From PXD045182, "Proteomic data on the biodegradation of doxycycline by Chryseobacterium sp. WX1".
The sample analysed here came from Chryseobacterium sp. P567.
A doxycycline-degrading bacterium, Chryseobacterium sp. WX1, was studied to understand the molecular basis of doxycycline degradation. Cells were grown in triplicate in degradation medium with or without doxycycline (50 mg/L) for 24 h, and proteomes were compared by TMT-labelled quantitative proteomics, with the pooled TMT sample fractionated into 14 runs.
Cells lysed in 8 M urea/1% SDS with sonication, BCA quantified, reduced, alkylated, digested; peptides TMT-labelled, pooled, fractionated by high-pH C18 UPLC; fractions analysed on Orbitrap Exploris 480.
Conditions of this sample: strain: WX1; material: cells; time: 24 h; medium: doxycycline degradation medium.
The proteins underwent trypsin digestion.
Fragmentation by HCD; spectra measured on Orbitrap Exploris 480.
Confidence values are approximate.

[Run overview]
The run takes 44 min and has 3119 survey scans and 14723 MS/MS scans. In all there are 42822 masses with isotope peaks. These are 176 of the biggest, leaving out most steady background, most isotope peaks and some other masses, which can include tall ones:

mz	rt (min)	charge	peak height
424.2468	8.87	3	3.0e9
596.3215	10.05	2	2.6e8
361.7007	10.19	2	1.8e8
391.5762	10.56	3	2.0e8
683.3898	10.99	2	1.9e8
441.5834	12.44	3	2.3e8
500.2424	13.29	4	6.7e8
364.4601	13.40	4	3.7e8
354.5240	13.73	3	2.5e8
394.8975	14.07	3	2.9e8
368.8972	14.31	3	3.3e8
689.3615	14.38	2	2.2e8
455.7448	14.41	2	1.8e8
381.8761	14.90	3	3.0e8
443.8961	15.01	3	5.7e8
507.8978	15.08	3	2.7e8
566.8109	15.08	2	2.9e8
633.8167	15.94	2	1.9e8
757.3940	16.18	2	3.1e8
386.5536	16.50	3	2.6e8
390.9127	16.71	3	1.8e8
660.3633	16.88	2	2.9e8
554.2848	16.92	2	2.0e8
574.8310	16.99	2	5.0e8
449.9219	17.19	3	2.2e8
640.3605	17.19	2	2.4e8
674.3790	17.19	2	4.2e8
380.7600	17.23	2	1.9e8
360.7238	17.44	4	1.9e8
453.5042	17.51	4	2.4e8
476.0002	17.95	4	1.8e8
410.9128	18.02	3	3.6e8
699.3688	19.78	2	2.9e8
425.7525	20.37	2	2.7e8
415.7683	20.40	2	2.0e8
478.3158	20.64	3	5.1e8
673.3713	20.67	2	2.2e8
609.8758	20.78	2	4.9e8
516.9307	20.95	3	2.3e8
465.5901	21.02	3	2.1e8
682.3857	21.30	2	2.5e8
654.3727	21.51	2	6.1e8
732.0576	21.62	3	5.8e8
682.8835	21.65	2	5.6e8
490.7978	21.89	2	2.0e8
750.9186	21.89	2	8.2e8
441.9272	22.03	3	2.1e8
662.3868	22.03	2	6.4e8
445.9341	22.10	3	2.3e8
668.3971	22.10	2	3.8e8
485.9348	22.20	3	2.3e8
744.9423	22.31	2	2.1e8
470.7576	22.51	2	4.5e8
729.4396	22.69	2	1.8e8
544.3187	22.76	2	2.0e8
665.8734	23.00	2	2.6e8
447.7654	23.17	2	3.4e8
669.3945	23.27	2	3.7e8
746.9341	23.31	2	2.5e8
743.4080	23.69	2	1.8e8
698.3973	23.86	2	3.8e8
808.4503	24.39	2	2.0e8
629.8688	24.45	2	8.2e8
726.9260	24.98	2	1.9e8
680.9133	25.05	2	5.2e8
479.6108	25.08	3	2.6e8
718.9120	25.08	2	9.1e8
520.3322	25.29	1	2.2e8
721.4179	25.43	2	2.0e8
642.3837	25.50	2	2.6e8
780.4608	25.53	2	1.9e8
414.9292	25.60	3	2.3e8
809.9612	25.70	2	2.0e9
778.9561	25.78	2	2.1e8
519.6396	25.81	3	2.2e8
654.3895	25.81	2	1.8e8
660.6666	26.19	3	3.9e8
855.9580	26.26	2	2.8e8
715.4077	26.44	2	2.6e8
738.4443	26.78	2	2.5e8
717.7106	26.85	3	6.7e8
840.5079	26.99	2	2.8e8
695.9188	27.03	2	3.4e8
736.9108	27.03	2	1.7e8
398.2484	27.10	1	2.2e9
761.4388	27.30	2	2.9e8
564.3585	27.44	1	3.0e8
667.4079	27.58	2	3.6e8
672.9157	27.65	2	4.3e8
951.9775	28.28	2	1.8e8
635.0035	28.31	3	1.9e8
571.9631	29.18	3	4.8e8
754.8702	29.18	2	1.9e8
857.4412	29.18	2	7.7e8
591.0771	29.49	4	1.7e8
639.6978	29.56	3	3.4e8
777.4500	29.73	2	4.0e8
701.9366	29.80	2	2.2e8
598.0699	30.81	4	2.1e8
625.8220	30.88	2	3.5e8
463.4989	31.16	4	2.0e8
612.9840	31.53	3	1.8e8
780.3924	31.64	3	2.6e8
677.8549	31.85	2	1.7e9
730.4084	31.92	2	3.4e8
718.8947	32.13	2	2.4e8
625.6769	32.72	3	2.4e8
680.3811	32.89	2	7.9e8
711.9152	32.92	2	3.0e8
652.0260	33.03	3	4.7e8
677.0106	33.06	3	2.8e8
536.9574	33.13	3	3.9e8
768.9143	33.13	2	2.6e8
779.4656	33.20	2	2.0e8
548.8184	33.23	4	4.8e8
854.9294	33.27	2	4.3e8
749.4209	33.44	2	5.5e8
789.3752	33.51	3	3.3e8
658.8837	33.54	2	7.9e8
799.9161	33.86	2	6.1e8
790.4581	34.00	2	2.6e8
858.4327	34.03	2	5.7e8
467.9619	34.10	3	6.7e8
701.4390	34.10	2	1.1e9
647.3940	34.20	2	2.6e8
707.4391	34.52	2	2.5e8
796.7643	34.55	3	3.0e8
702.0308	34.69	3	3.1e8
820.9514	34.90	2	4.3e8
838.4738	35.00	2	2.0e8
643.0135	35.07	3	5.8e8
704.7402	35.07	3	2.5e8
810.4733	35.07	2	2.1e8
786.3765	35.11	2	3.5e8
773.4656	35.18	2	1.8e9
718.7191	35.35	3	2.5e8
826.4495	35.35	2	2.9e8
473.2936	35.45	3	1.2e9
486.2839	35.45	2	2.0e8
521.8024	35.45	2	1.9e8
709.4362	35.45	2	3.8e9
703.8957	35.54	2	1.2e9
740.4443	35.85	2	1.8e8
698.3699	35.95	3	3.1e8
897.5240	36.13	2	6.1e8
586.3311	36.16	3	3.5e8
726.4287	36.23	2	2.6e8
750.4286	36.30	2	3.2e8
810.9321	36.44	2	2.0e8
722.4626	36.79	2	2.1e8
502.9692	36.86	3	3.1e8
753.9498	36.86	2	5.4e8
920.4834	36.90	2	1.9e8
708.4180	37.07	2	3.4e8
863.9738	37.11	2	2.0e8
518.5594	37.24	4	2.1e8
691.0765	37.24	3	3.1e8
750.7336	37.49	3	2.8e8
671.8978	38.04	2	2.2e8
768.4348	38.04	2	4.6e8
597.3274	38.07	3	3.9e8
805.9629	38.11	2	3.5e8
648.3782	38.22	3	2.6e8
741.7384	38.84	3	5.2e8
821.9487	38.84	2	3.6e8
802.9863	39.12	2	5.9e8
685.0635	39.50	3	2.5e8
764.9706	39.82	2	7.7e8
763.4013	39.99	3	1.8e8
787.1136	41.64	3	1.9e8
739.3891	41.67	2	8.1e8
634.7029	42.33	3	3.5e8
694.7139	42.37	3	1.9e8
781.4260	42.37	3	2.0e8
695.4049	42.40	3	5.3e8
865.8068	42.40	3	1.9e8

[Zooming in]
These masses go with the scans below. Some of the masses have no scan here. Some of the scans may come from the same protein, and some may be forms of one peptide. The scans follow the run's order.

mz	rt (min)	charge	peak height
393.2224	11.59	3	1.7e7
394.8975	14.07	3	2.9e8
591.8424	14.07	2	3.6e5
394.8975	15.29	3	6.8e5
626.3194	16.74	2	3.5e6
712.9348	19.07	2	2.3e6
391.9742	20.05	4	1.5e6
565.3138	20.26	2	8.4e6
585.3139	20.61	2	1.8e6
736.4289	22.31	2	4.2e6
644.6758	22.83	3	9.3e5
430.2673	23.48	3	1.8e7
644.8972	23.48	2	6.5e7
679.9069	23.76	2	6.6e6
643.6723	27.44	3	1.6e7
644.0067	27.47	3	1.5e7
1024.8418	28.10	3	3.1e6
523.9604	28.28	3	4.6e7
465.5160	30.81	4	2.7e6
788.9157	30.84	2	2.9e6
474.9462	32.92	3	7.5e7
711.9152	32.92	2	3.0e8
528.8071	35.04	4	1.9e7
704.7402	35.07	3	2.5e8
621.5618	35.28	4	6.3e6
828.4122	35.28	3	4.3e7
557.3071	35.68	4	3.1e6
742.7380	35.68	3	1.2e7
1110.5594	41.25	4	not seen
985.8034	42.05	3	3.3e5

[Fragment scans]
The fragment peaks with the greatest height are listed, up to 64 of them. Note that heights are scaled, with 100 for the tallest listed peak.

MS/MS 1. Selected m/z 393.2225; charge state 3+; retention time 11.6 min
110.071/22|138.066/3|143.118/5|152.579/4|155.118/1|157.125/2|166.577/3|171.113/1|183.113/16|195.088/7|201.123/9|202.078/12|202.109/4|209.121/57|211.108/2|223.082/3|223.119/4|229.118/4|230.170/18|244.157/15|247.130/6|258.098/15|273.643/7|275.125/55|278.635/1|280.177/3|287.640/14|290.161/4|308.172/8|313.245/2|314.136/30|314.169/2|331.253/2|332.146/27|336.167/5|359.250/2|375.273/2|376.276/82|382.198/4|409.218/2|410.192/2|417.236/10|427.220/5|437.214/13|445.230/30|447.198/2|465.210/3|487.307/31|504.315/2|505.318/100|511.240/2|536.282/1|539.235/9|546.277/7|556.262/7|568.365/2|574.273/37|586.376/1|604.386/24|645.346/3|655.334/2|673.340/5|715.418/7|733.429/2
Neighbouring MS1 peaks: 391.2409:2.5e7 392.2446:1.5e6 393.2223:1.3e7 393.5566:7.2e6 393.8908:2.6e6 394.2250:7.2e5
Marked peaks: 505.318 (y2), 376.276 (y1), 275.125 (b2), 574.273 (b5), 487.307 (y2-H2O), 314.136 (b3-H2O), 445.230 (b4), 332.146 (b3), 604.386 (y3), 110.071 (H immonium), 230.170 (intact tag), 244.157 (y2-H2O++), 287.640 (b5++), 437.214 (internal HGIE), 417.236 (a4), 201.123 (internal EV-CO), 308.172 (internal HGI), 195.088 (internal HG), 715.418 (y4-H2O), 556.262 (b5-H2O), 546.277 (a5), 247.130 (a2), 143.118 (internal GI-CO), 427.220 (b4-H2O), 673.340 (b6), 223.119 (b4++), 229.118 (internal EV), 138.066 (b2++), 166.577 (b3++), 645.346 (a6), 733.429 (y4), 655.334 (b6-H2O), 211.108 (internal EV-H2O), 359.250 (y1-NH3), 278.635 (b5-H2O++), 586.376 (y3-H2O), 171.113 (internal GI)
ID: HHGIEVEK(+229.16) 99%
From: ATP-dependent Clp protease ATP-binding subunit (EU348_11715, A0A411DN71, Chryseobacterium indologenes)

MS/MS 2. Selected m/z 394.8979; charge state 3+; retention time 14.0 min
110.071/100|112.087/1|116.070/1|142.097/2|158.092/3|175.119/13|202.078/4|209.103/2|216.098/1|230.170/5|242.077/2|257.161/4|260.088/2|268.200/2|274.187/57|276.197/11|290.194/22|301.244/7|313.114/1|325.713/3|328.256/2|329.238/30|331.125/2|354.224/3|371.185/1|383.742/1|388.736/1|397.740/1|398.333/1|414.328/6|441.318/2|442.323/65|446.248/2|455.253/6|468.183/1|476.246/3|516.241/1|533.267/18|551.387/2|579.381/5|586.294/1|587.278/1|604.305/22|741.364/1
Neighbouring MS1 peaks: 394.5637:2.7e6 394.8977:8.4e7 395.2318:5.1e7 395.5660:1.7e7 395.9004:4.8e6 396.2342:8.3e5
Marked peaks: 110.071 (H immonium), 442.323 (b2), 274.187 (y2), 329.238 (b1), 290.194 (b3++), 604.305 (y6), 533.267 (y5), 175.119 (y1), 301.244 (a1), 455.253 (b7++), 414.328 (a2), 230.170 (intact tag), 579.381 (b3), 257.161 (y2-NH3), 158.092 (y1-NH3), 354.224 (b5++), 325.713 (b4++), 476.246 (y4), 331.125 (internal AGSD), 551.387 (a3), 242.077 (internal GSD-H2O), 260.088 (internal GSD), 446.248 (b7-H2O++), 209.103 (internal HA), 371.185 (y7++), 397.740 (b6++), 388.736 (b6-H2O++), 112.087 (R-NH3 immonium), 741.364 (y7), 586.294 (y6-H2O), 216.098 (internal AGS), 516.241 (y5-NH3), 587.278 (y6-NH3)
ID: (+229.16)-VLHAGSDVR 99%
From: Bifunctional aconitate hydratase 2/2-methylisocitrate dehydratase (EU348_13130, A0A411DP37, Chryseobacterium indologenes)

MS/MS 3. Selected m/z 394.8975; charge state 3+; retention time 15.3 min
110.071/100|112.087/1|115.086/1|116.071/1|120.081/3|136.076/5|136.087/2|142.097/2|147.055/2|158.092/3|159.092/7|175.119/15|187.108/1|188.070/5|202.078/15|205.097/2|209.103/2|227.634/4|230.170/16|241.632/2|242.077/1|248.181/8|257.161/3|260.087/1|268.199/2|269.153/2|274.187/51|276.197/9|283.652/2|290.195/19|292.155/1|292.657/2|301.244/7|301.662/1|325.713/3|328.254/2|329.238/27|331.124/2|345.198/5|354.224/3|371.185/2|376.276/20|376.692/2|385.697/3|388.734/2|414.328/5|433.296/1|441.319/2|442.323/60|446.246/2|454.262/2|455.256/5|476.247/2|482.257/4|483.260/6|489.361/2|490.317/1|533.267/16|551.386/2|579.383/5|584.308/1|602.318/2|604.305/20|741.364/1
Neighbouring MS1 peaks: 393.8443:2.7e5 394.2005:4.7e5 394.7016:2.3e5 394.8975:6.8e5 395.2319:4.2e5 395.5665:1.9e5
The same precursor as scan 2. The peaks in common include scan 2's b7++, y1, y2, y4, y5, y6, y7 and y7++.
Marked peaks: 110.071 (H immonium), 442.323 (b2), 274.187 (y2), 329.238 (b1), 604.305 (y6), 290.195 (b3++), 230.170 (intact tag), 533.267 (y5), 175.119 (y1), 301.244 (a1), 414.328 (a2), 579.383 (b3), 455.256 (b7++), 257.161 (y2-NH3), 158.092 (y1-NH3), 325.713 (b4++), 354.224 (b5++), 476.247 (y4), 446.246 (b7-H2O++), 551.386 (a3), 331.124 (internal AGSD), 209.103 (internal HA), 371.185 (y7++), 388.734 (b6-H2O++), 242.077 (internal GSD-H2O), 260.087 (internal GSD), 741.364 (y7), 112.087 (R-NH3 immonium)
ID: (+229.16)-VLHAGSDVR 99%
From: Bifunctional aconitate hydratase 2/2-methylisocitrate dehydratase (EU348_13130, A0A411DP37, Chryseobacterium indologenes)

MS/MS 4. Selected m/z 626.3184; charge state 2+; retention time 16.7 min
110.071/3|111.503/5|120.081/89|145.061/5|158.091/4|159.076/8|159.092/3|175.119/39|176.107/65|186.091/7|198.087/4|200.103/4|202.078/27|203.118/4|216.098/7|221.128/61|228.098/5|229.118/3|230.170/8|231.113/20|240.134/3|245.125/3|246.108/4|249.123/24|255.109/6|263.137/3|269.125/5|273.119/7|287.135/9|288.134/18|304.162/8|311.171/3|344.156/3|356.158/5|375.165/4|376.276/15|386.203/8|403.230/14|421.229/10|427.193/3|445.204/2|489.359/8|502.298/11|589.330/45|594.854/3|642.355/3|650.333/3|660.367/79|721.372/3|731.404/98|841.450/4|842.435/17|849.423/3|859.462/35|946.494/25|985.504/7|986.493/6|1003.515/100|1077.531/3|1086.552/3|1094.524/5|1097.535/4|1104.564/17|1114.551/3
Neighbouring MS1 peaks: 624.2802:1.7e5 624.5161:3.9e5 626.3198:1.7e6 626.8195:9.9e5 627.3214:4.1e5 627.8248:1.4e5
Marked peaks: 1003.515 (y10), 731.404 (y7), 120.081 (F immonium), 660.367 (y6), 221.128 (a2), 589.330 (y5), 175.119 (y1), 859.462 (y8), 946.494 (y9), 249.123 (b2), 231.113 (b2-H2O), 288.134 (b3-H2O), 1104.564 (y11), 842.435 (y8-NH3), 403.230 (y3), 502.298 (y4), 421.229 (y8-H2O++), 287.135 (y2-NH3), 304.162 (y2), 159.076 (internal TG), 386.203 (y3-NH3), 216.098 (internal SQ), 985.504 (y10-H2O), 273.119 (internal GSQ), 986.493 (y10-NH3), 255.109 (internal GSQ-H2O), 228.098 (internal TGS-H2O), 145.061 (internal GS), 841.450 (y8-H2O), 198.087 (internal SQ-H2O), 200.103 (internal QA), 375.165 (b4-H2O), 158.091 (y1-NH3), 246.108 (internal TGS), 229.118 (internal VE), 344.156 (internal GSQA), 642.355 (y6-H2O), 1086.552 (y11-H2O)
ID: FTGSQAASVVER 99%
From: Cell surface protein SprA (sprA, A0A411DU86, Chryseobacterium indologenes)

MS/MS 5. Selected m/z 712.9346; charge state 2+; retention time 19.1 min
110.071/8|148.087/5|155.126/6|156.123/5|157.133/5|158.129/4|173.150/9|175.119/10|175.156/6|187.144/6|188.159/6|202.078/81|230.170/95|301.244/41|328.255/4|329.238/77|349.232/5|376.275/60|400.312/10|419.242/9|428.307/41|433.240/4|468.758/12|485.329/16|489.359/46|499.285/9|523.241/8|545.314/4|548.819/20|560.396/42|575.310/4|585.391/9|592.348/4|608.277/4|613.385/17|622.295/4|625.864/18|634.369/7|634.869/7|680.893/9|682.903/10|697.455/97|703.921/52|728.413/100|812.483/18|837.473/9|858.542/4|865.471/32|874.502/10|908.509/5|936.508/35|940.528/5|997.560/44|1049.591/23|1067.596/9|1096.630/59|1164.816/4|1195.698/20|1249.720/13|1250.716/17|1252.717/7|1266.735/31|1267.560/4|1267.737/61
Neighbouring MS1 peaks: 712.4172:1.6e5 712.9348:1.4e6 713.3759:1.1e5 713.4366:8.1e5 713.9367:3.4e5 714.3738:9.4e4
Marked peaks: 728.413 (b5), 697.455 (y4), 230.170 (intact tag), 329.238 (b1), 376.275 (y1), 1096.630 (y8), 489.359 (y2), 997.560 (y7), 560.396 (y3), 428.307 (b2), 301.244 (a1), 936.508 (b7), 865.471 (b6), 1049.591 (b8), 548.819 (y8++), 812.483 (y5), 613.385 (b4), 485.329 (b3), 468.758 (b7++), 400.312 (a2), 837.473 (a6), 585.391 (a4), 499.285 (y7++), 110.071 (H immonium), 349.232 (y4++), 908.509 (a7), 433.240 (b6++)
ID: (+229.16)-VVGQDHALK(+229.16) 99%
From: ATP-dependent Clp protease ATP-binding subunit (EU348_11715, A0A411DN71, Chryseobacterium indologenes)

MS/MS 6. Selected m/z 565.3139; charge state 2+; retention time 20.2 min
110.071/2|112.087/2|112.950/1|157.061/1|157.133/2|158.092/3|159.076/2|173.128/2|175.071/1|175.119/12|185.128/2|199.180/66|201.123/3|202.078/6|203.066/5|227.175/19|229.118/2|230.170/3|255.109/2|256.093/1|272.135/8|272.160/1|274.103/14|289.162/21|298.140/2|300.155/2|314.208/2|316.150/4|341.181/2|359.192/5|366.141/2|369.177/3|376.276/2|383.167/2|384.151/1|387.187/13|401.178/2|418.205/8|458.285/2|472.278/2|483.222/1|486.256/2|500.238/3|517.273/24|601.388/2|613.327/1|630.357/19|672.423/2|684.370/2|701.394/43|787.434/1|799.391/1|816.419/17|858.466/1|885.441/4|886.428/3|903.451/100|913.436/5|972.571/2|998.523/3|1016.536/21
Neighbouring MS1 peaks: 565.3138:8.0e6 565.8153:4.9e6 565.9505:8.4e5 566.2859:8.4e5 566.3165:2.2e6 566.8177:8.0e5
Marked peaks: 903.451 (y8), 199.180 (a2), 701.394 (y6), 517.273 (y4), 289.162 (y2), 1016.536 (y9), 630.357 (y5), 227.175 (b2), 816.419 (y7), 274.103 (internal SDA), 387.187 (internal LSDA), 175.119 (y1), 272.135 (y2-NH3), 418.205 (y3), 203.066 (internal SD), 885.441 (y8-H2O), 316.150 (internal LSD), 886.428 (y8-NH3), 201.123 (internal LS), 158.092 (y1-NH3), 998.523 (y9-H2O), 401.178 (y3-NH3), 157.133 (internal AI-CO), 300.155 (internal DAI), 298.140 (internal LSD-H2O), 229.118 (internal VE), 173.128 (internal LS-CO), 185.128 (internal AI), 112.087 (R-NH3 immonium), 314.208 (b3), 684.370 (y6-NH3), 613.327 (y5-NH3), 175.071 (internal SD-CO), 256.093 (internal SDA-H2O), 799.391 (y7-NH3)
ID: ILSDAIVENR 99%
From: ATP-dependent Clp protease ATP-binding subunit (EU348_11715, A0A411DN71, Chryseobacterium indologenes)

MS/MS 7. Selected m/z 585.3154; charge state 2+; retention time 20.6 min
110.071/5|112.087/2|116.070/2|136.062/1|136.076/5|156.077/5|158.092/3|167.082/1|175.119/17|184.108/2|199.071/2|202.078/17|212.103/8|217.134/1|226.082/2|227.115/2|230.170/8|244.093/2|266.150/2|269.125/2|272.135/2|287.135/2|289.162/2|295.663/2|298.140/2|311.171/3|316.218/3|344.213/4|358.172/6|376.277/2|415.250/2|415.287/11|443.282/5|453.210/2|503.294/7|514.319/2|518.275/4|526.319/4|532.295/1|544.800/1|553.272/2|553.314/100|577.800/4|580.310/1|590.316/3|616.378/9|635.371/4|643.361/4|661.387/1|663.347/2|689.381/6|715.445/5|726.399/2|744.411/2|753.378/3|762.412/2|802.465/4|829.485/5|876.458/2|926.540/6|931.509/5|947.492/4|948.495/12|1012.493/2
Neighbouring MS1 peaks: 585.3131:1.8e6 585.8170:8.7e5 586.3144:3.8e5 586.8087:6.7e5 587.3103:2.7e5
Marked peaks: 553.314 (prec-CH4SO++), 175.119 (y1), 415.287 (a2), 230.170 (intact tag), 689.381 (b4-CH4SO), 136.076 (Y immonium), 931.509 (b6-CH4SO), 443.282 (b2), 526.319 (b3-CH4SO), 344.213 (b1), 802.465 (b5-CH4SO), 753.378 (b4), 158.092 (y1-NH3), 316.218 (a1), 590.316 (b3), 762.412 (y6-CH4SO), 663.347 (y5-CH4SO), 287.135 (y2-NH3), 112.087 (R-NH3 immonium), 580.310 (y4)
ID: (+229.16)-NVM(+15.99)YLER 65%
From: Bifunctional aconitate hydratase 2/2-methylisocitrate dehydratase (EU348_13130, A0A411DP37, Chryseobacterium indologenes), if the peptide is right

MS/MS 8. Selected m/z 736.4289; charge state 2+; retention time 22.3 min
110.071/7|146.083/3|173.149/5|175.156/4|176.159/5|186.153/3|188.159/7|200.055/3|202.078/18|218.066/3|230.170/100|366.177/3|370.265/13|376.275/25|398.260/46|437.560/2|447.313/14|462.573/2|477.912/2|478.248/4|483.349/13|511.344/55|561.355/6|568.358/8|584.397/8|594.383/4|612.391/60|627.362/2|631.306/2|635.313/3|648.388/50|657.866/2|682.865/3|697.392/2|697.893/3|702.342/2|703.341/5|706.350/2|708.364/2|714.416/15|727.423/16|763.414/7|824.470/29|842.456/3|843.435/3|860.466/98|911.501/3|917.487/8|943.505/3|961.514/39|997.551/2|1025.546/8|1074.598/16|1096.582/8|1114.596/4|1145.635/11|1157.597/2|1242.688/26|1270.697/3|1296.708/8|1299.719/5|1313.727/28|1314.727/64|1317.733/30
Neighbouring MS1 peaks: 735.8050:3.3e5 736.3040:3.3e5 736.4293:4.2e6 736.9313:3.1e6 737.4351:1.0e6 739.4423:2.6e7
Marked peaks: 230.170 (intact tag), 860.466 (y6), 612.391 (b4), 511.344 (b3), 648.388 (y4), 398.260 (b2), 961.514 (y7), 824.470 (b6), 376.275 (y1), 1074.598 (y8), 727.423 (prec-H2O++), 447.313 (y2), 370.265 (a2), 483.349 (a3), 1145.635 (y9), 584.397 (a4), 1025.546 (b8), 1096.582 (b9), 763.414 (y5), 561.355 (y3), 594.383 (b4-H2O), 911.501 (b7), 843.435 (y6-NH3), 842.456 (y6-H2O), 943.505 (y7-H2O), 997.551 (a8)
ID: (+229.16)-PALTPDSNAK(+229.16) 99%
From: a variant or close relative of Bifunctional aconitate hydratase 2/2-methylisocitrate dehydratase (EU348_13130, A0A411DP37, Chryseobacterium indologenes)

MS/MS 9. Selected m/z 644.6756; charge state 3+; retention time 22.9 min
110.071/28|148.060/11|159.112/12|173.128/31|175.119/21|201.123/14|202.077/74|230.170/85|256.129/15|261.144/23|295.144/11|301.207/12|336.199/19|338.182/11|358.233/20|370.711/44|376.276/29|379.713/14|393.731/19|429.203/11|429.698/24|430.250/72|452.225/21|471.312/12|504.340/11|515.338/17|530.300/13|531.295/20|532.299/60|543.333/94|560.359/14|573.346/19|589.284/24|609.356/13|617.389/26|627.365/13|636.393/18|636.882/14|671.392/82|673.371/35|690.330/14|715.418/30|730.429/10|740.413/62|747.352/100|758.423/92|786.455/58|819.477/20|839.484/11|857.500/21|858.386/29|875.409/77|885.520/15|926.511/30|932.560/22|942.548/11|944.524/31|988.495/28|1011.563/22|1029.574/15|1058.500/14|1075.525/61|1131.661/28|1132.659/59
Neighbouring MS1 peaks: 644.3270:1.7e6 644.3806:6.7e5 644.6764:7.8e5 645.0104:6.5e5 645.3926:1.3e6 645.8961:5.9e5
Marked peaks: 747.352 (y6), 543.333 (b3), 758.423 (b5), 230.170 (intact tag), 671.392 (b4), 875.409 (y7), 430.250 (b2), 740.413 (b5-H2O), 1075.525 (y9), 944.524 (b7), 173.128 (internal SL-CO), 926.511 (b7-H2O), 858.386 (y7-NH3), 988.495 (y8), 110.071 (H immonium), 429.698 (y7-NH3++), 589.284 (y4), 857.500 (b6), 175.119 (y1), 452.225 (y3), 515.338 (a3), 690.330 (y5), 1058.500 (y9-NH3), 201.123 (internal SL), 301.207 (b1), 338.182 (y2), 429.203 (y7-H2O++), 295.144 (y4++), 839.484 (b6-H2O), 730.429 (a5)
ID: (+229.16)-AEIQSVSLQGTHNYR 99%
From: TonB-dependent receptor (EU348_07110, A0A411DKR3, Chryseobacterium indologenes)

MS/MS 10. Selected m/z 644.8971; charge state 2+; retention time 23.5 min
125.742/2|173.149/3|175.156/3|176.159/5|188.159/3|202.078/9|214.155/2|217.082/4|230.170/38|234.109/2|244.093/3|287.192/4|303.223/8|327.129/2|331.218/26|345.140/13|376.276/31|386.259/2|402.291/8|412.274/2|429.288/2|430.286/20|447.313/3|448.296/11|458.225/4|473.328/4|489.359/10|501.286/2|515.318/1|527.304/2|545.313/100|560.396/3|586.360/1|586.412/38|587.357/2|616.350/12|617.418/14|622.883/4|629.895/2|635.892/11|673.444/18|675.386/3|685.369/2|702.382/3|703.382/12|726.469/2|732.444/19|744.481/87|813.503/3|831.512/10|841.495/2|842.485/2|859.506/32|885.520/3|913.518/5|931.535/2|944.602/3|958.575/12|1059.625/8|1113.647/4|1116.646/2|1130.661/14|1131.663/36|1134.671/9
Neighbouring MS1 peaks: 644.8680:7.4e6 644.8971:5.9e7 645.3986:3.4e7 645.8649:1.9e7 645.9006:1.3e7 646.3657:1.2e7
Marked peaks: 545.313 (b3), 744.481 (y5), 230.170 (intact tag), 586.412 (y3), 859.506 (y6), 376.276 (y1), 331.218 (b1), 430.286 (b2), 673.444 (y4), 616.350 (b4), 958.575 (y7), 703.382 (b5), 635.892 (prec-H2O++), 489.359 (y2), 303.223 (a1), 402.291 (a2), 913.518 (b7), 675.386 (a5), 885.520 (a7), 412.274 (b2-H2O), 527.304 (b3-H2O), 685.369 (b5-H2O), 842.485 (y6-NH3), 726.469 (y5-H2O), 841.495 (y6-H2O)
ID: (+229.16)-TVN(+0.98)ASPLK(+229.16) 99%
From: PorT family protein (EU348_10875, A0A411DMS7, Chryseobacterium indologenes)

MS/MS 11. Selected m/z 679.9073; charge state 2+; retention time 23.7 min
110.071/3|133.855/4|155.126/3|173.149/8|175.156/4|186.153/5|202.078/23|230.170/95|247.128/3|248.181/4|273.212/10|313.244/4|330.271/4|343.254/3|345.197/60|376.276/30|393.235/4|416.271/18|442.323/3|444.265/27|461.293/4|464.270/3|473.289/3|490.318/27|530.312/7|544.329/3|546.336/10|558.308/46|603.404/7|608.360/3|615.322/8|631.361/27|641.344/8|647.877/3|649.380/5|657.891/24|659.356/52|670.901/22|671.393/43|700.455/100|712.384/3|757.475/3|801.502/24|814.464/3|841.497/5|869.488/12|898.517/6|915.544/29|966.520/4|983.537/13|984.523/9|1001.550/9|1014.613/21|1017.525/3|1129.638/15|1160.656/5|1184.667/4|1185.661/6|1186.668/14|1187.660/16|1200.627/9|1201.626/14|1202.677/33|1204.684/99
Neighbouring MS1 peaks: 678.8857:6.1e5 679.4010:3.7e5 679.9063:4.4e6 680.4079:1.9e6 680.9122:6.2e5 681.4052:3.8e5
Marked peaks: 700.455 (y4), 230.170 (intact tag), 345.197 (b1), 659.356 (b4), 558.308 (b3), 671.393 (prec-NH3++), 376.276 (y1), 915.544 (y6), 444.265 (b2), 631.361 (a4), 490.318 (y2), 801.502 (y5), 670.901 (prec-H2O++), 1014.613 (y7), 416.271 (a2), 983.537 (b7), 869.488 (b6), 641.344 (b4-H2O), 603.404 (y3), 530.312 (a3), 898.517 (y6-NH3), 841.497 (a6), 473.289 (y2-NH3)
ID: (+229.16)-DVNTPLNK(+229.16) 99%
From: TonB-dependent receptor (EU348_07110, A0A411DKR3, Chryseobacterium indologenes)

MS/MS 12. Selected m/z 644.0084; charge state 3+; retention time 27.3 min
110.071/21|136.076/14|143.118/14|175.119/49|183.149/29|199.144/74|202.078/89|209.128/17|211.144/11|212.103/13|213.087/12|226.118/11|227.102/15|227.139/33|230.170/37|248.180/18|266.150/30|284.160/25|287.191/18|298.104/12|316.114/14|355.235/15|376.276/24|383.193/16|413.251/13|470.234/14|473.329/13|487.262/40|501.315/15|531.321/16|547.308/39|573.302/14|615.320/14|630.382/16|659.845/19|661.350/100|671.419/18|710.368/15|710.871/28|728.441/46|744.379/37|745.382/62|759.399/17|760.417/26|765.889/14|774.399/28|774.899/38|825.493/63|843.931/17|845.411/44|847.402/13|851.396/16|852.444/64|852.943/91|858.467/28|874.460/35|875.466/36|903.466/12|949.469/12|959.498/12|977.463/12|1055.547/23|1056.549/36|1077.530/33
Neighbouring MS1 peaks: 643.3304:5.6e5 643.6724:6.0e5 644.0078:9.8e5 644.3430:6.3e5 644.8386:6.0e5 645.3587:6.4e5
Marked peaks: 661.350 (b4), 175.119 (y1), 845.411 (y7), 487.262 (y4), 547.308 (b3), 230.170 (intact tag), 875.466 (b6 M+1), 1056.549 (y9 M+1), 874.460 (b6), 760.417 (b5), 1055.547 (y9), 287.191 (b1), 470.234 (y4-NH3), 136.076 (Y immonium), 615.320 (y5)
ID: (+229.16)-GPYNVNPLTEQPQSR at M+1 99%
From: Cell surface protein SprA (sprA, A0A411DU86, Chryseobacterium indologenes)

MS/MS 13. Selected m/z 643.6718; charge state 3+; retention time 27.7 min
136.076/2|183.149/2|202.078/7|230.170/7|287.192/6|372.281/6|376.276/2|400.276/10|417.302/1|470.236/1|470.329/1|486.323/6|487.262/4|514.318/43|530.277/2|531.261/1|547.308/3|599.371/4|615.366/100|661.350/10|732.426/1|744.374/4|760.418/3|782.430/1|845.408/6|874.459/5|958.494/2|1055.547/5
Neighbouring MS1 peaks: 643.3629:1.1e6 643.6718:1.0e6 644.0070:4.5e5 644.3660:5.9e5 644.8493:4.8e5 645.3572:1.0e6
Marked peaks: 661.350 (b4), 230.170 (intact tag), 287.192 (b1), 845.408 (y7), 1055.547 (y9), 874.459 (b6), 487.262 (y4), 760.418 (b5), 547.308 (b3), 136.076 (Y immonium), 958.494 (y8), 732.426 (a5), 470.236 (y4-NH3)
ID: (+229.16)-GPYNVNPLTEQPQSR 99%
From: Cell surface protein SprA (sprA, A0A411DU86, Chryseobacterium indologenes)

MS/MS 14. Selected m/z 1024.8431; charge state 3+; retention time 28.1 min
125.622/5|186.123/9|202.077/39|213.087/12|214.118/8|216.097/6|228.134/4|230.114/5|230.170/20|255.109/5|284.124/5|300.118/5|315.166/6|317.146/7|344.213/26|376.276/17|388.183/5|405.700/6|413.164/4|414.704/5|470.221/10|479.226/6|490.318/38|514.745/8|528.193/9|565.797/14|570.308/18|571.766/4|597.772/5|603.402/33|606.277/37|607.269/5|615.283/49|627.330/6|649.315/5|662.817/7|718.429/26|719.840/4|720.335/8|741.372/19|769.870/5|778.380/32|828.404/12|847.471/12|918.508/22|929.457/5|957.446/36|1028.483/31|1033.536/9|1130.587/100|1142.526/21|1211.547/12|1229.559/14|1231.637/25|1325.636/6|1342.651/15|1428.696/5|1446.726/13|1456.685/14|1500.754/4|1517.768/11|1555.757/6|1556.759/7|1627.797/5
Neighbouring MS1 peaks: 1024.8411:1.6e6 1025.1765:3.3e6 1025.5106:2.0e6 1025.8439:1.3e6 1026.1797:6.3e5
Marked peaks: 1130.587 (y8), 490.318 (y2), 957.446 (b7), 603.402 (y3), 1028.483 (b8), 718.429 (y4), 344.213 (b1), 1231.637 (y9), 918.508 (y6), 1142.526 (b9), 230.170 (intact tag), 741.372 (b5), 570.308 (b3), 376.276 (y1), 1342.651 (b11), 1456.685 (b12), 565.797 (y8++), 1229.559 (b10), 1446.726 (y11), 828.404 (b6), 1211.547 (b10-H2O), 847.471 (y5), 213.087 (internal PD), 1517.768 (y12), 528.193 (internal PDAED), 186.123 (internal NV-CO), 1033.536 (y7), 214.118 (internal NV), 317.146 (internal SQT), 1556.759 (b13 M+1), 627.330 (b4), 315.166 (internal NSL), 1555.757 (b13), 216.097 (internal SQ), 929.457 (a7), 230.114 (internal QT), 284.124 (internal PEG), 388.183 (internal ASQT), 1428.696 (a12), 228.134 (internal LN), 413.164 (internal PDAE)
ID: (+229.16)-NPEGNSEANSLNVASQTPDAEDINK(+229.16) 99%
From: Cell surface protein SprA (sprA, A0A411DU86, Chryseobacterium indologenes)

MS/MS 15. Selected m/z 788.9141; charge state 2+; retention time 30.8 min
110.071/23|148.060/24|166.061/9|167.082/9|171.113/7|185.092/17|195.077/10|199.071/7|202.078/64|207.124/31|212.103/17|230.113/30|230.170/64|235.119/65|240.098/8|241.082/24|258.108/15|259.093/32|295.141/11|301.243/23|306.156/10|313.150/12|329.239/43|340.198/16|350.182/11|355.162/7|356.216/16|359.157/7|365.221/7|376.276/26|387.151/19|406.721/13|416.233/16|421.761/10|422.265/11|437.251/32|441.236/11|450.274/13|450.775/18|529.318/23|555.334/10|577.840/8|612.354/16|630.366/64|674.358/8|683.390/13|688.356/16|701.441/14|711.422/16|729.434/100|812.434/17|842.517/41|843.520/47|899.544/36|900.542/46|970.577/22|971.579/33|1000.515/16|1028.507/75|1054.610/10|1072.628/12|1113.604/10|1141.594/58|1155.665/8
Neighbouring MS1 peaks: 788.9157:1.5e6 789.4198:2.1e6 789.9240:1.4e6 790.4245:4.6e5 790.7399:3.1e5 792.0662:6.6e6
Marked peaks: 729.434 (b5), 630.366 (b4), 230.170 (intact tag), 842.517 (b6), 899.544 (b7), 259.093 (y2-H2O), 230.113 (internal GAT), 148.060 (y1), 529.318 (b3), 970.577 (b8), 387.151 (y3-H2O), 212.103 (internal GAT-H2O), 416.233 (b2), 612.354 (b4-H2O), 711.422 (b5-H2O), 701.441 (a5), 359.157 (internal TQE)
ID: (+229.16)-GEITVIGATTQEE 99%
From: ATP-dependent Clp protease ATP-binding subunit (EU348_11715, A0A411DN71, Chryseobacterium indologenes)

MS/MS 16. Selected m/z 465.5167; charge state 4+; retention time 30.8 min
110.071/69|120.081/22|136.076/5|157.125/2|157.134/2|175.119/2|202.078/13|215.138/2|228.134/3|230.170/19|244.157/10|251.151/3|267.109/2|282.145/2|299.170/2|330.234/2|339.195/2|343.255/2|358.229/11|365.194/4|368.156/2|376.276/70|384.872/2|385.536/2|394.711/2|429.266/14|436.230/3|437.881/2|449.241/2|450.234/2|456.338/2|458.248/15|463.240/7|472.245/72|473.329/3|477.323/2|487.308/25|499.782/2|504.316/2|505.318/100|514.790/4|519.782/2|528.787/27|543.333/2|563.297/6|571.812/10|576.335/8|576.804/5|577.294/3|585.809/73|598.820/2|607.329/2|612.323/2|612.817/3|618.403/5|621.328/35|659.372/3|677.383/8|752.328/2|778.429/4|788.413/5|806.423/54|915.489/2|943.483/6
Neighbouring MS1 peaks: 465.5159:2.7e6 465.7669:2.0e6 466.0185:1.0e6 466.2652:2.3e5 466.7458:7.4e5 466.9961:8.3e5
Marked peaks: 505.318 (y2), 585.809 (b8++), 472.245 (b6++), 376.276 (y1), 110.071 (H immonium), 806.423 (b5), 621.328 (b9++), 528.787 (b7++), 487.308 (y2-H2O), 120.081 (F immonium), 230.170 (intact tag), 429.266 (b2), 358.229 (b1), 244.157 (y2-H2O++), 677.383 (b4), 576.335 (b3), 463.240 (b6-H2O++), 943.483 (b6), 576.804 (b8-H2O++), 788.413 (b5-H2O), 618.403 (y3), 778.429 (a5), 365.194 (internal HLN), 612.817 (b9-NH3++), 659.372 (b4-H2O), 251.151 (internal HL), 228.134 (internal LN), 577.294 (b8-NH3++), 436.230 (internal HLNA), 612.323 (b9-H2O++), 368.156 (internal TEH), 299.170 (internal LNA), 267.109 (internal EH), 519.782 (b7-H2O++), 915.489 (a6), 330.234 (a1)
ID: (+229.16)-QAFTEHLNALEK(+229.16) 99%
From: Transcriptional regulator (AOB46_17405, A0A0N0IUX4, Chryseobacterium indologenes)

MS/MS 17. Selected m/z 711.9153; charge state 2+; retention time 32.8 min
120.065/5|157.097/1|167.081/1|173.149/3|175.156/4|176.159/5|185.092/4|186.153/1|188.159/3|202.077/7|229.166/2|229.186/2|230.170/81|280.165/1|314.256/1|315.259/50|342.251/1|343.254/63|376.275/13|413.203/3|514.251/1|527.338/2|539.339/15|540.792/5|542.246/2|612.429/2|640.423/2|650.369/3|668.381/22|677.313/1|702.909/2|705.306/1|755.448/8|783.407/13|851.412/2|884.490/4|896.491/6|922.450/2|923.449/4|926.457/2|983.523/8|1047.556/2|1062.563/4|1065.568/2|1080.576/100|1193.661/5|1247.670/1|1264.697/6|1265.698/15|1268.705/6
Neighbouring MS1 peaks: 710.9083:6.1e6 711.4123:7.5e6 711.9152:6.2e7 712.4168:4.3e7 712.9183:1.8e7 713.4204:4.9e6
Marked peaks: 1080.576 (y7), 230.170 (intact tag), 343.254 (b1), 315.259 (a1), 668.381 (y3), 539.339 (y2), 376.275 (y1), 783.407 (y4), 983.523 (y6), 755.448 (b5), 896.491 (y5), 540.792 (y7++), 185.092 (internal PS), 884.490 (b6), 1062.563 (y7-H2O), 413.203 (internal PSID), 650.369 (y3-H2O), 527.338 (b3), 702.909 (prec-H2O++), 542.246 (internal PSIDE), 1047.556 (b7), 640.423 (b4), 612.429 (a4), 157.097 (internal PS-CO), 705.306 (internal PSIDEY), 167.081 (internal PS-H2O)
ID: (+229.16)-IPSIDEYK(+229.16) 99%
From: Bifunctional aconitate hydratase 2/2-methylisocitrate dehydratase (EU348_13130, A0A411DP37, Chryseobacterium indologenes)

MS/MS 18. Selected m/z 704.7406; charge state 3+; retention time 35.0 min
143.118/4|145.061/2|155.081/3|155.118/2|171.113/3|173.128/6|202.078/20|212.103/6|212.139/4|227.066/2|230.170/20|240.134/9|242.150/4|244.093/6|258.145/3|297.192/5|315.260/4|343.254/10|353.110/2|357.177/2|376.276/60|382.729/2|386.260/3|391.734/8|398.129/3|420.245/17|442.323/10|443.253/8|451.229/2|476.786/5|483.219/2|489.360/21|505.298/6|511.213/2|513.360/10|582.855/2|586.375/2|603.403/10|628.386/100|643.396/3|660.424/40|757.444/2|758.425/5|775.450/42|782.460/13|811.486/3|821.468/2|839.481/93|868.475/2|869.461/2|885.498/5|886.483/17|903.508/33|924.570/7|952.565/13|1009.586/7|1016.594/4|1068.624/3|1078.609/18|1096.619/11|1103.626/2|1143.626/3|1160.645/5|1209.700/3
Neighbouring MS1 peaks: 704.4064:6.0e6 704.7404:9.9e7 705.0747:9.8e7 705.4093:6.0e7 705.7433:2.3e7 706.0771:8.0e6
Marked peaks: 628.386 (b4), 839.481 (b7), 376.276 (y1), 775.450 (y5), 660.424 (y4), 903.508 (y6), 489.360 (y2), 230.170 (intact tag), 1078.609 (b10-H2O), 886.483 (y6-NH3), 952.565 (b8), 782.460 (b6), 1096.619 (b10), 442.323 (b2), 513.360 (b3), 603.403 (y3), 343.254 (b1), 240.134 (internal IGS-H2O), 443.253 (y6-H2O++), 924.570 (a8), 1009.586 (b9), 212.103 (internal PGG), 244.093 (internal QD), 1160.645 (y9), 758.425 (y5-NH3), 143.118 (internal VA-CO), 1016.594 (y7), 242.150 (internal IQ), 315.260 (a1), 811.486 (a7), 171.113 (internal VA), 643.396 (y4-NH3), 1209.700 (b11), 258.145 (internal IGS), 155.081 (internal PG), 1068.624 (a10), 1143.626 (y9-NH3), 1103.626 (y8), 145.061 (internal GS), 757.444 (y5-H2O), 821.468 (b7-H2O), 357.177 (internal IQD), 586.375 (y3-NH3)
ID: (+229.16)-LVADPGGIGSIQDGNIK(+229.16) 99%
From: TonB-dependent receptor (EU348_07110, A0A411DKR3, Chryseobacterium indologenes)

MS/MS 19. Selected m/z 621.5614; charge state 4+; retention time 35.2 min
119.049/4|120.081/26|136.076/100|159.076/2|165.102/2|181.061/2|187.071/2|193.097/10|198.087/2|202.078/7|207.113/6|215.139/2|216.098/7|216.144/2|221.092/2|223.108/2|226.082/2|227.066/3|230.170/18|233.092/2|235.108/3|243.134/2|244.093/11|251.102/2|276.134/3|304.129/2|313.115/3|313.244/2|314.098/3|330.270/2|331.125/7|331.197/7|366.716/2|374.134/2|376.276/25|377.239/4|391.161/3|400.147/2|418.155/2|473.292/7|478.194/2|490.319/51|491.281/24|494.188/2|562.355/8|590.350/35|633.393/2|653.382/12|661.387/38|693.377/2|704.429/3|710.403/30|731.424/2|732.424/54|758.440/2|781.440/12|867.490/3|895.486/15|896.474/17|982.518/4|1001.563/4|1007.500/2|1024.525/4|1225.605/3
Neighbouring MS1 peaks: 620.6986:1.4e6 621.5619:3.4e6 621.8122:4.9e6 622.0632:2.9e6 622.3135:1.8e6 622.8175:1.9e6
Marked peaks: 136.076 (Y immonium), 732.424 (b5), 490.319 (y2), 661.387 (b4), 590.350 (b3), 710.403 (y4), 120.081 (F immonium), 376.276 (y1), 491.281 (b2), 230.170 (intact tag), 896.474 (y6), 895.486 (b6), 653.382 (y3), 781.440 (y5), 244.093 (internal QD), 193.097 (internal GY-CO), 562.355 (a3), 331.125 (internal SQD), 473.292 (y2-NH3), 216.098 (internal SQ), 207.113 (internal AY-CO), 982.518 (b7), 1024.525 (y7), 377.239 (b1), 235.108 (internal AY), 276.134 (internal FQ), 704.429 (a5), 391.161 (internal FQD), 313.115 (internal SQD-H2O), 867.490 (a6), 1225.605 (b9), 251.102 (internal YS), 693.377 (y4-NH3), 478.194 (internal QDSF), 1007.500 (y7-NH3), 633.393 (a4), 221.092 (internal GY), 494.188 (internal YSQD), 187.071 (internal DA), 418.155 (internal SQDS), 159.076 (internal DA-CO), 198.087 (internal SQ-H2O), 233.092 (internal YS-H2O), 223.108 (internal YS-CO)
ID: (+229.16)-FNVAAYSQDSFQDAGYNK(+229.16) 99%
From: TonB-dependent receptor (EU348_07110, A0A411DKR3, Chryseobacterium indologenes)

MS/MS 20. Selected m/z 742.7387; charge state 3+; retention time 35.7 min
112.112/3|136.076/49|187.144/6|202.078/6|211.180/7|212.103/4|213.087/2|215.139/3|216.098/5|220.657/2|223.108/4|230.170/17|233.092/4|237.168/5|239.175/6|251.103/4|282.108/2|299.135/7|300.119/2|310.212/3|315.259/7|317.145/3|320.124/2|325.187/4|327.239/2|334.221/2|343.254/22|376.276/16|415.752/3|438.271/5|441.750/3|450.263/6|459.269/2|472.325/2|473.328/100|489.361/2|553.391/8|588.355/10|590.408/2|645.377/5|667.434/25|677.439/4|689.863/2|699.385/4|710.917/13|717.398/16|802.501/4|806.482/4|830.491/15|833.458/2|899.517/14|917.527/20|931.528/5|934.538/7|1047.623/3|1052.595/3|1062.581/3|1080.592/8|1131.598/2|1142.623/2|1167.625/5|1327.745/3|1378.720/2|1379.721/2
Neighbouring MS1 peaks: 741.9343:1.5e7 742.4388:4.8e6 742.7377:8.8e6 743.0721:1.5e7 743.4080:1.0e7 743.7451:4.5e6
Marked peaks: 473.328 (y2), 136.076 (Y immonium), 667.434 (b4), 343.254 (b1), 917.527 (b6), 230.170 (intact tag), 376.276 (y1), 717.398 (y4), 830.491 (b5), 899.517 (b6-H2O), 588.355 (y3), 553.391 (b3), 1080.592 (b7), 299.135 (internal SQT-H2O), 315.259 (a1), 187.144 (internal TI-CO), 237.168 (y2++), 216.098 (internal SQ), 1167.625 (b8), 931.528 (y6), 251.103 (internal YS), 325.187 (internal PLN), 699.385 (y4-H2O), 233.092 (internal YS-H2O), 223.108 (internal YS-CO), 802.501 (a5), 1062.581 (b7-H2O), 215.139 (internal TI), 1052.595 (a7), 317.145 (internal SQT), 1379.721 (b10-H2O M+1), 1378.720 (b10-H2O), 213.087 (internal DP)
ID: (+229.16)-IPLNYSYSQTIEDPK(+229.16) 99%
From: Cell surface protein SprA (sprA, A0A411DU86, Chryseobacterium indologenes)

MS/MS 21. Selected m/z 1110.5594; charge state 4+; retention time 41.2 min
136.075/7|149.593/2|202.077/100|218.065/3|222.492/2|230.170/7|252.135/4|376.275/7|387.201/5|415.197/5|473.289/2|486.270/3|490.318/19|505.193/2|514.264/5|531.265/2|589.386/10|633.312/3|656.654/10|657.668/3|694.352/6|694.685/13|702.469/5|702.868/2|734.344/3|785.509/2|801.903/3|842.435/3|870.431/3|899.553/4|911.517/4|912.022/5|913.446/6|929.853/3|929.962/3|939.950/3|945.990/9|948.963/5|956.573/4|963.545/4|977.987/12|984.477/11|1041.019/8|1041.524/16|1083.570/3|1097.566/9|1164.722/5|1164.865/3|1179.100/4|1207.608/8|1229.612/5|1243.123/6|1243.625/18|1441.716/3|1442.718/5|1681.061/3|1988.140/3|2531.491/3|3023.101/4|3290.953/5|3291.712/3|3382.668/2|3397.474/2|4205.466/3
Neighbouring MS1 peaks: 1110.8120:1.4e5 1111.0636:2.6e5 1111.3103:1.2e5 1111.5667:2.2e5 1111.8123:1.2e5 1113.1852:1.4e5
Marked peaks: 490.318 (y2), 1041.524 (b14++ M+1), 694.685 (b14+++ M+1), 977.987 (y16++), 984.477 (b13++), 656.654 (b13+++), 589.386 (y3), 1097.566 (b15++), 945.990 (y16-CH4SO++), 1041.019 (b14++), 1207.608 (b17++), 230.170 (intact tag), 376.275 (y1), 136.075 (Y immonium), 694.352 (b14+++), 913.446 (b11++), 1243.123 (b18++), 948.963 (b12++), 514.264 (internal PPGYV), 702.469 (y4), 415.197 (internal PPGY), 1442.718 (y11 M+1), 1179.100 (b16++), 963.545 (y7), 899.553 (y7-CH4SO), 252.135 (internal PPG), 939.950 (b12-H2O++), 1441.716 (y11), 785.509 (y5-CH4SO), 473.289 (y2-NH3)
ID: (+229.16)-FDMSEFK(+229.16)EEHSAALLYGAPPGYVGYEEGGM(+15.99)LVNK(+229.16) 90%
From: ATP-dependent Clp protease ATP-binding subunit (EU348_11715, A0A411DN71, Chryseobacterium indologenes)

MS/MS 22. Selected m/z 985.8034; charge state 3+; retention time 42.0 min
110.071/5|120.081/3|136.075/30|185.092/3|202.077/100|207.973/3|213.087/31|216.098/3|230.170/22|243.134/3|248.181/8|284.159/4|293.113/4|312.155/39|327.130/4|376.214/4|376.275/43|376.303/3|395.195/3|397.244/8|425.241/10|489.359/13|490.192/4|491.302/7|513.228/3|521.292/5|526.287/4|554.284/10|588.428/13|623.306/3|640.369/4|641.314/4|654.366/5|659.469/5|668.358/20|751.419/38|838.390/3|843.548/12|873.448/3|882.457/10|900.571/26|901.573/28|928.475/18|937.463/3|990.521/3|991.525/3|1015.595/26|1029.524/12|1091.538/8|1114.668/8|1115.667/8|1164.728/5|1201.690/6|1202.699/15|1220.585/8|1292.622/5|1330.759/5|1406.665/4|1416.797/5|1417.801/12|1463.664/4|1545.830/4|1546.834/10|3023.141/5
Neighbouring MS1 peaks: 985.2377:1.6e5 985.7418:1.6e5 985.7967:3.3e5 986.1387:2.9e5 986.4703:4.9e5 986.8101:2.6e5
Marked peaks: 376.275 (y1), 751.419 (y4), 136.075 (Y immonium), 230.170 (intact tag), 668.358 (b3), 928.475 (b5), 1029.524 (y6), 882.457 (y5), 1091.538 (b6), 1220.585 (b7), 491.302 (y2), 521.292 (b2), 654.366 (y3), 1463.664 (b10), 640.369 (a3), 376.214 (y4++), 120.081 (F immonium)
ID: (+229.16)-YQFPYYEAN(+0.98)GYSNVFMPYDK(+229.16) 90%
From: TonB-dependent receptor (EU348_07110, A0A411DKR3, Chryseobacterium indologenes)

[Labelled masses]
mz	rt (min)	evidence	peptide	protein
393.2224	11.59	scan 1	HHGIEVEK(+229.16)	ATP-dependent Clp protease ATP-binding subunit (A0A411DN71)
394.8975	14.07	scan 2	(+229.16)-VLHAGSDVR	Bifunctional aconitate hydratase 2/2-methylisocitrate dehydratase (A0A411DP37)
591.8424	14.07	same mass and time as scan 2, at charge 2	(+229.16)-VLHAGSDVR	Bifunctional aconitate hydratase 2/2-methylisocitrate dehydratase (A0A411DP37)
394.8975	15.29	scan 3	(+229.16)-VLHAGSDVR	Bifunctional aconitate hydratase 2/2-methylisocitrate dehydratase (A0A411DP37)
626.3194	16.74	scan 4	FTGSQAASVVER	sprA
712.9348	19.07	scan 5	(+229.16)-VVGQDHALK(+229.16)	ATP-dependent Clp protease ATP-binding subunit (A0A411DN71)
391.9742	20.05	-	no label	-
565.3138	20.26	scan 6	ILSDAIVENR	ATP-dependent Clp protease ATP-binding subunit (A0A411DN71)
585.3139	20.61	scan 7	(+229.16)-NVM(+15.99)YLER (uncertain)	Bifunctional aconitate hydratase 2/2-methylisocitrate dehydratase (A0A411DP37), if the peptide is right
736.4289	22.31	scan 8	(+229.16)-PALTPDSNAK(+229.16)	a variant or close relative of Bifunctional aconitate hydratase 2/2-methylisocitrate dehydratase (A0A411DP37)
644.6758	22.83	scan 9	(+229.16)-AEIQSVSLQGTHNYR	TonB-dependent receptor (A0A411DKR3)
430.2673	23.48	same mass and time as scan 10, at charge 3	(+229.16)-TVN(+0.98)ASPLK(+229.16)	PorT family protein (A0A411DMS7)
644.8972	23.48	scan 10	(+229.16)-TVN(+0.98)ASPLK(+229.16)	PorT family protein (A0A411DMS7)
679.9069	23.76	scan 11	(+229.16)-DVNTPLNK(+229.16)	TonB-dependent receptor (A0A411DKR3)
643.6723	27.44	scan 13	(+229.16)-GPYNVNPLTEQPQSR	sprA
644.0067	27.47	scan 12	(+229.16)-GPYNVNPLTEQPQSR at M+1	sprA
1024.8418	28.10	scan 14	(+229.16)-NPEGNSEANSLNVASQTPDAEDINK(+229.16)	sprA
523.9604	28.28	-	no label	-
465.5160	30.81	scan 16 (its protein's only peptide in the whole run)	(+229.16)-QAFTEHLNALEK(+229.16)	Transcriptional regulator (A0A0N0IUX4) (rests on one peptide)
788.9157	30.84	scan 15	(+229.16)-GEITVIGATTQEE	ATP-dependent Clp protease ATP-binding subunit (A0A411DN71)
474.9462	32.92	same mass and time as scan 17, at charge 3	(+229.16)-IPSIDEYK(+229.16)	Bifunctional aconitate hydratase 2/2-methylisocitrate dehydratase (A0A411DP37)
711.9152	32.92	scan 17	(+229.16)-IPSIDEYK(+229.16)	Bifunctional aconitate hydratase 2/2-methylisocitrate dehydratase (A0A411DP37)
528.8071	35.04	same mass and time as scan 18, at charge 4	(+229.16)-LVADPGGIGSIQDGNIK(+229.16)	TonB-dependent receptor (A0A411DKR3)
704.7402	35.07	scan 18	(+229.16)-LVADPGGIGSIQDGNIK(+229.16)	TonB-dependent receptor (A0A411DKR3)
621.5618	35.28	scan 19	(+229.16)-FNVAAYSQDSFQDAGYNK(+229.16)	TonB-dependent receptor (A0A411DKR3)
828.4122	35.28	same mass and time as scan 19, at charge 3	(+229.16)-FNVAAYSQDSFQDAGYNK(+229.16)	TonB-dependent receptor (A0A411DKR3)
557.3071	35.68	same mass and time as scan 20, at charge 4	(+229.16)-IPLNYSYSQTIEDPK(+229.16)	sprA
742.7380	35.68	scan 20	(+229.16)-IPLNYSYSQTIEDPK(+229.16)	sprA
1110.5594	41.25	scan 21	(+229.16)-FDMSEFK(+229.16)EEHSAALLYGAPPGYVGYEEGGM(+15.99)LVNK(+229.16)	ATP-dependent Clp protease ATP-binding subunit (A0A411DN71)
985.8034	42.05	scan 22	(+229.16)-YQFPYYEAN(+0.98)GYSNVFMPYDK(+229.16)	TonB-dependent receptor (A0A411DKR3)

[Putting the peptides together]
- Scans 1, 5, 6, 15 and 21: 5 peptides of ATP-dependent Clp protease ATP-binding subunit (EU348_11715, A0A411DN71, Chryseobacterium indologenes). These scans cover residues 315-327, 369-376, 541-559 and 603-636 of its 832 residues.
- Scans 2, 3, 8 and 17: 3 peptides of Bifunctional aconitate hydratase 2/2-methylisocitrate dehydratase (EU348_13130, A0A411DP37, Chryseobacterium indologenes) or of its close relatives. Scan 7 may belong here too.
- Scans 4, 12, 13, 14 and 20: 4 peptides of Cell surface protein SprA (sprA, A0A411DU86, Chryseobacterium indologenes). These scans cover residues 913-927, 1071-1082, 1088-1112 and 1526-1540 of its 2347 residues.
- Scans 9, 11, 18, 19 and 22: 5 peptides of TonB-dependent receptor (EU348_07110, A0A411DKR3, Chryseobacterium indologenes). These scans cover residues 27-41, 184-191, 199-216, 375-394 and 562-578 of its 716 residues.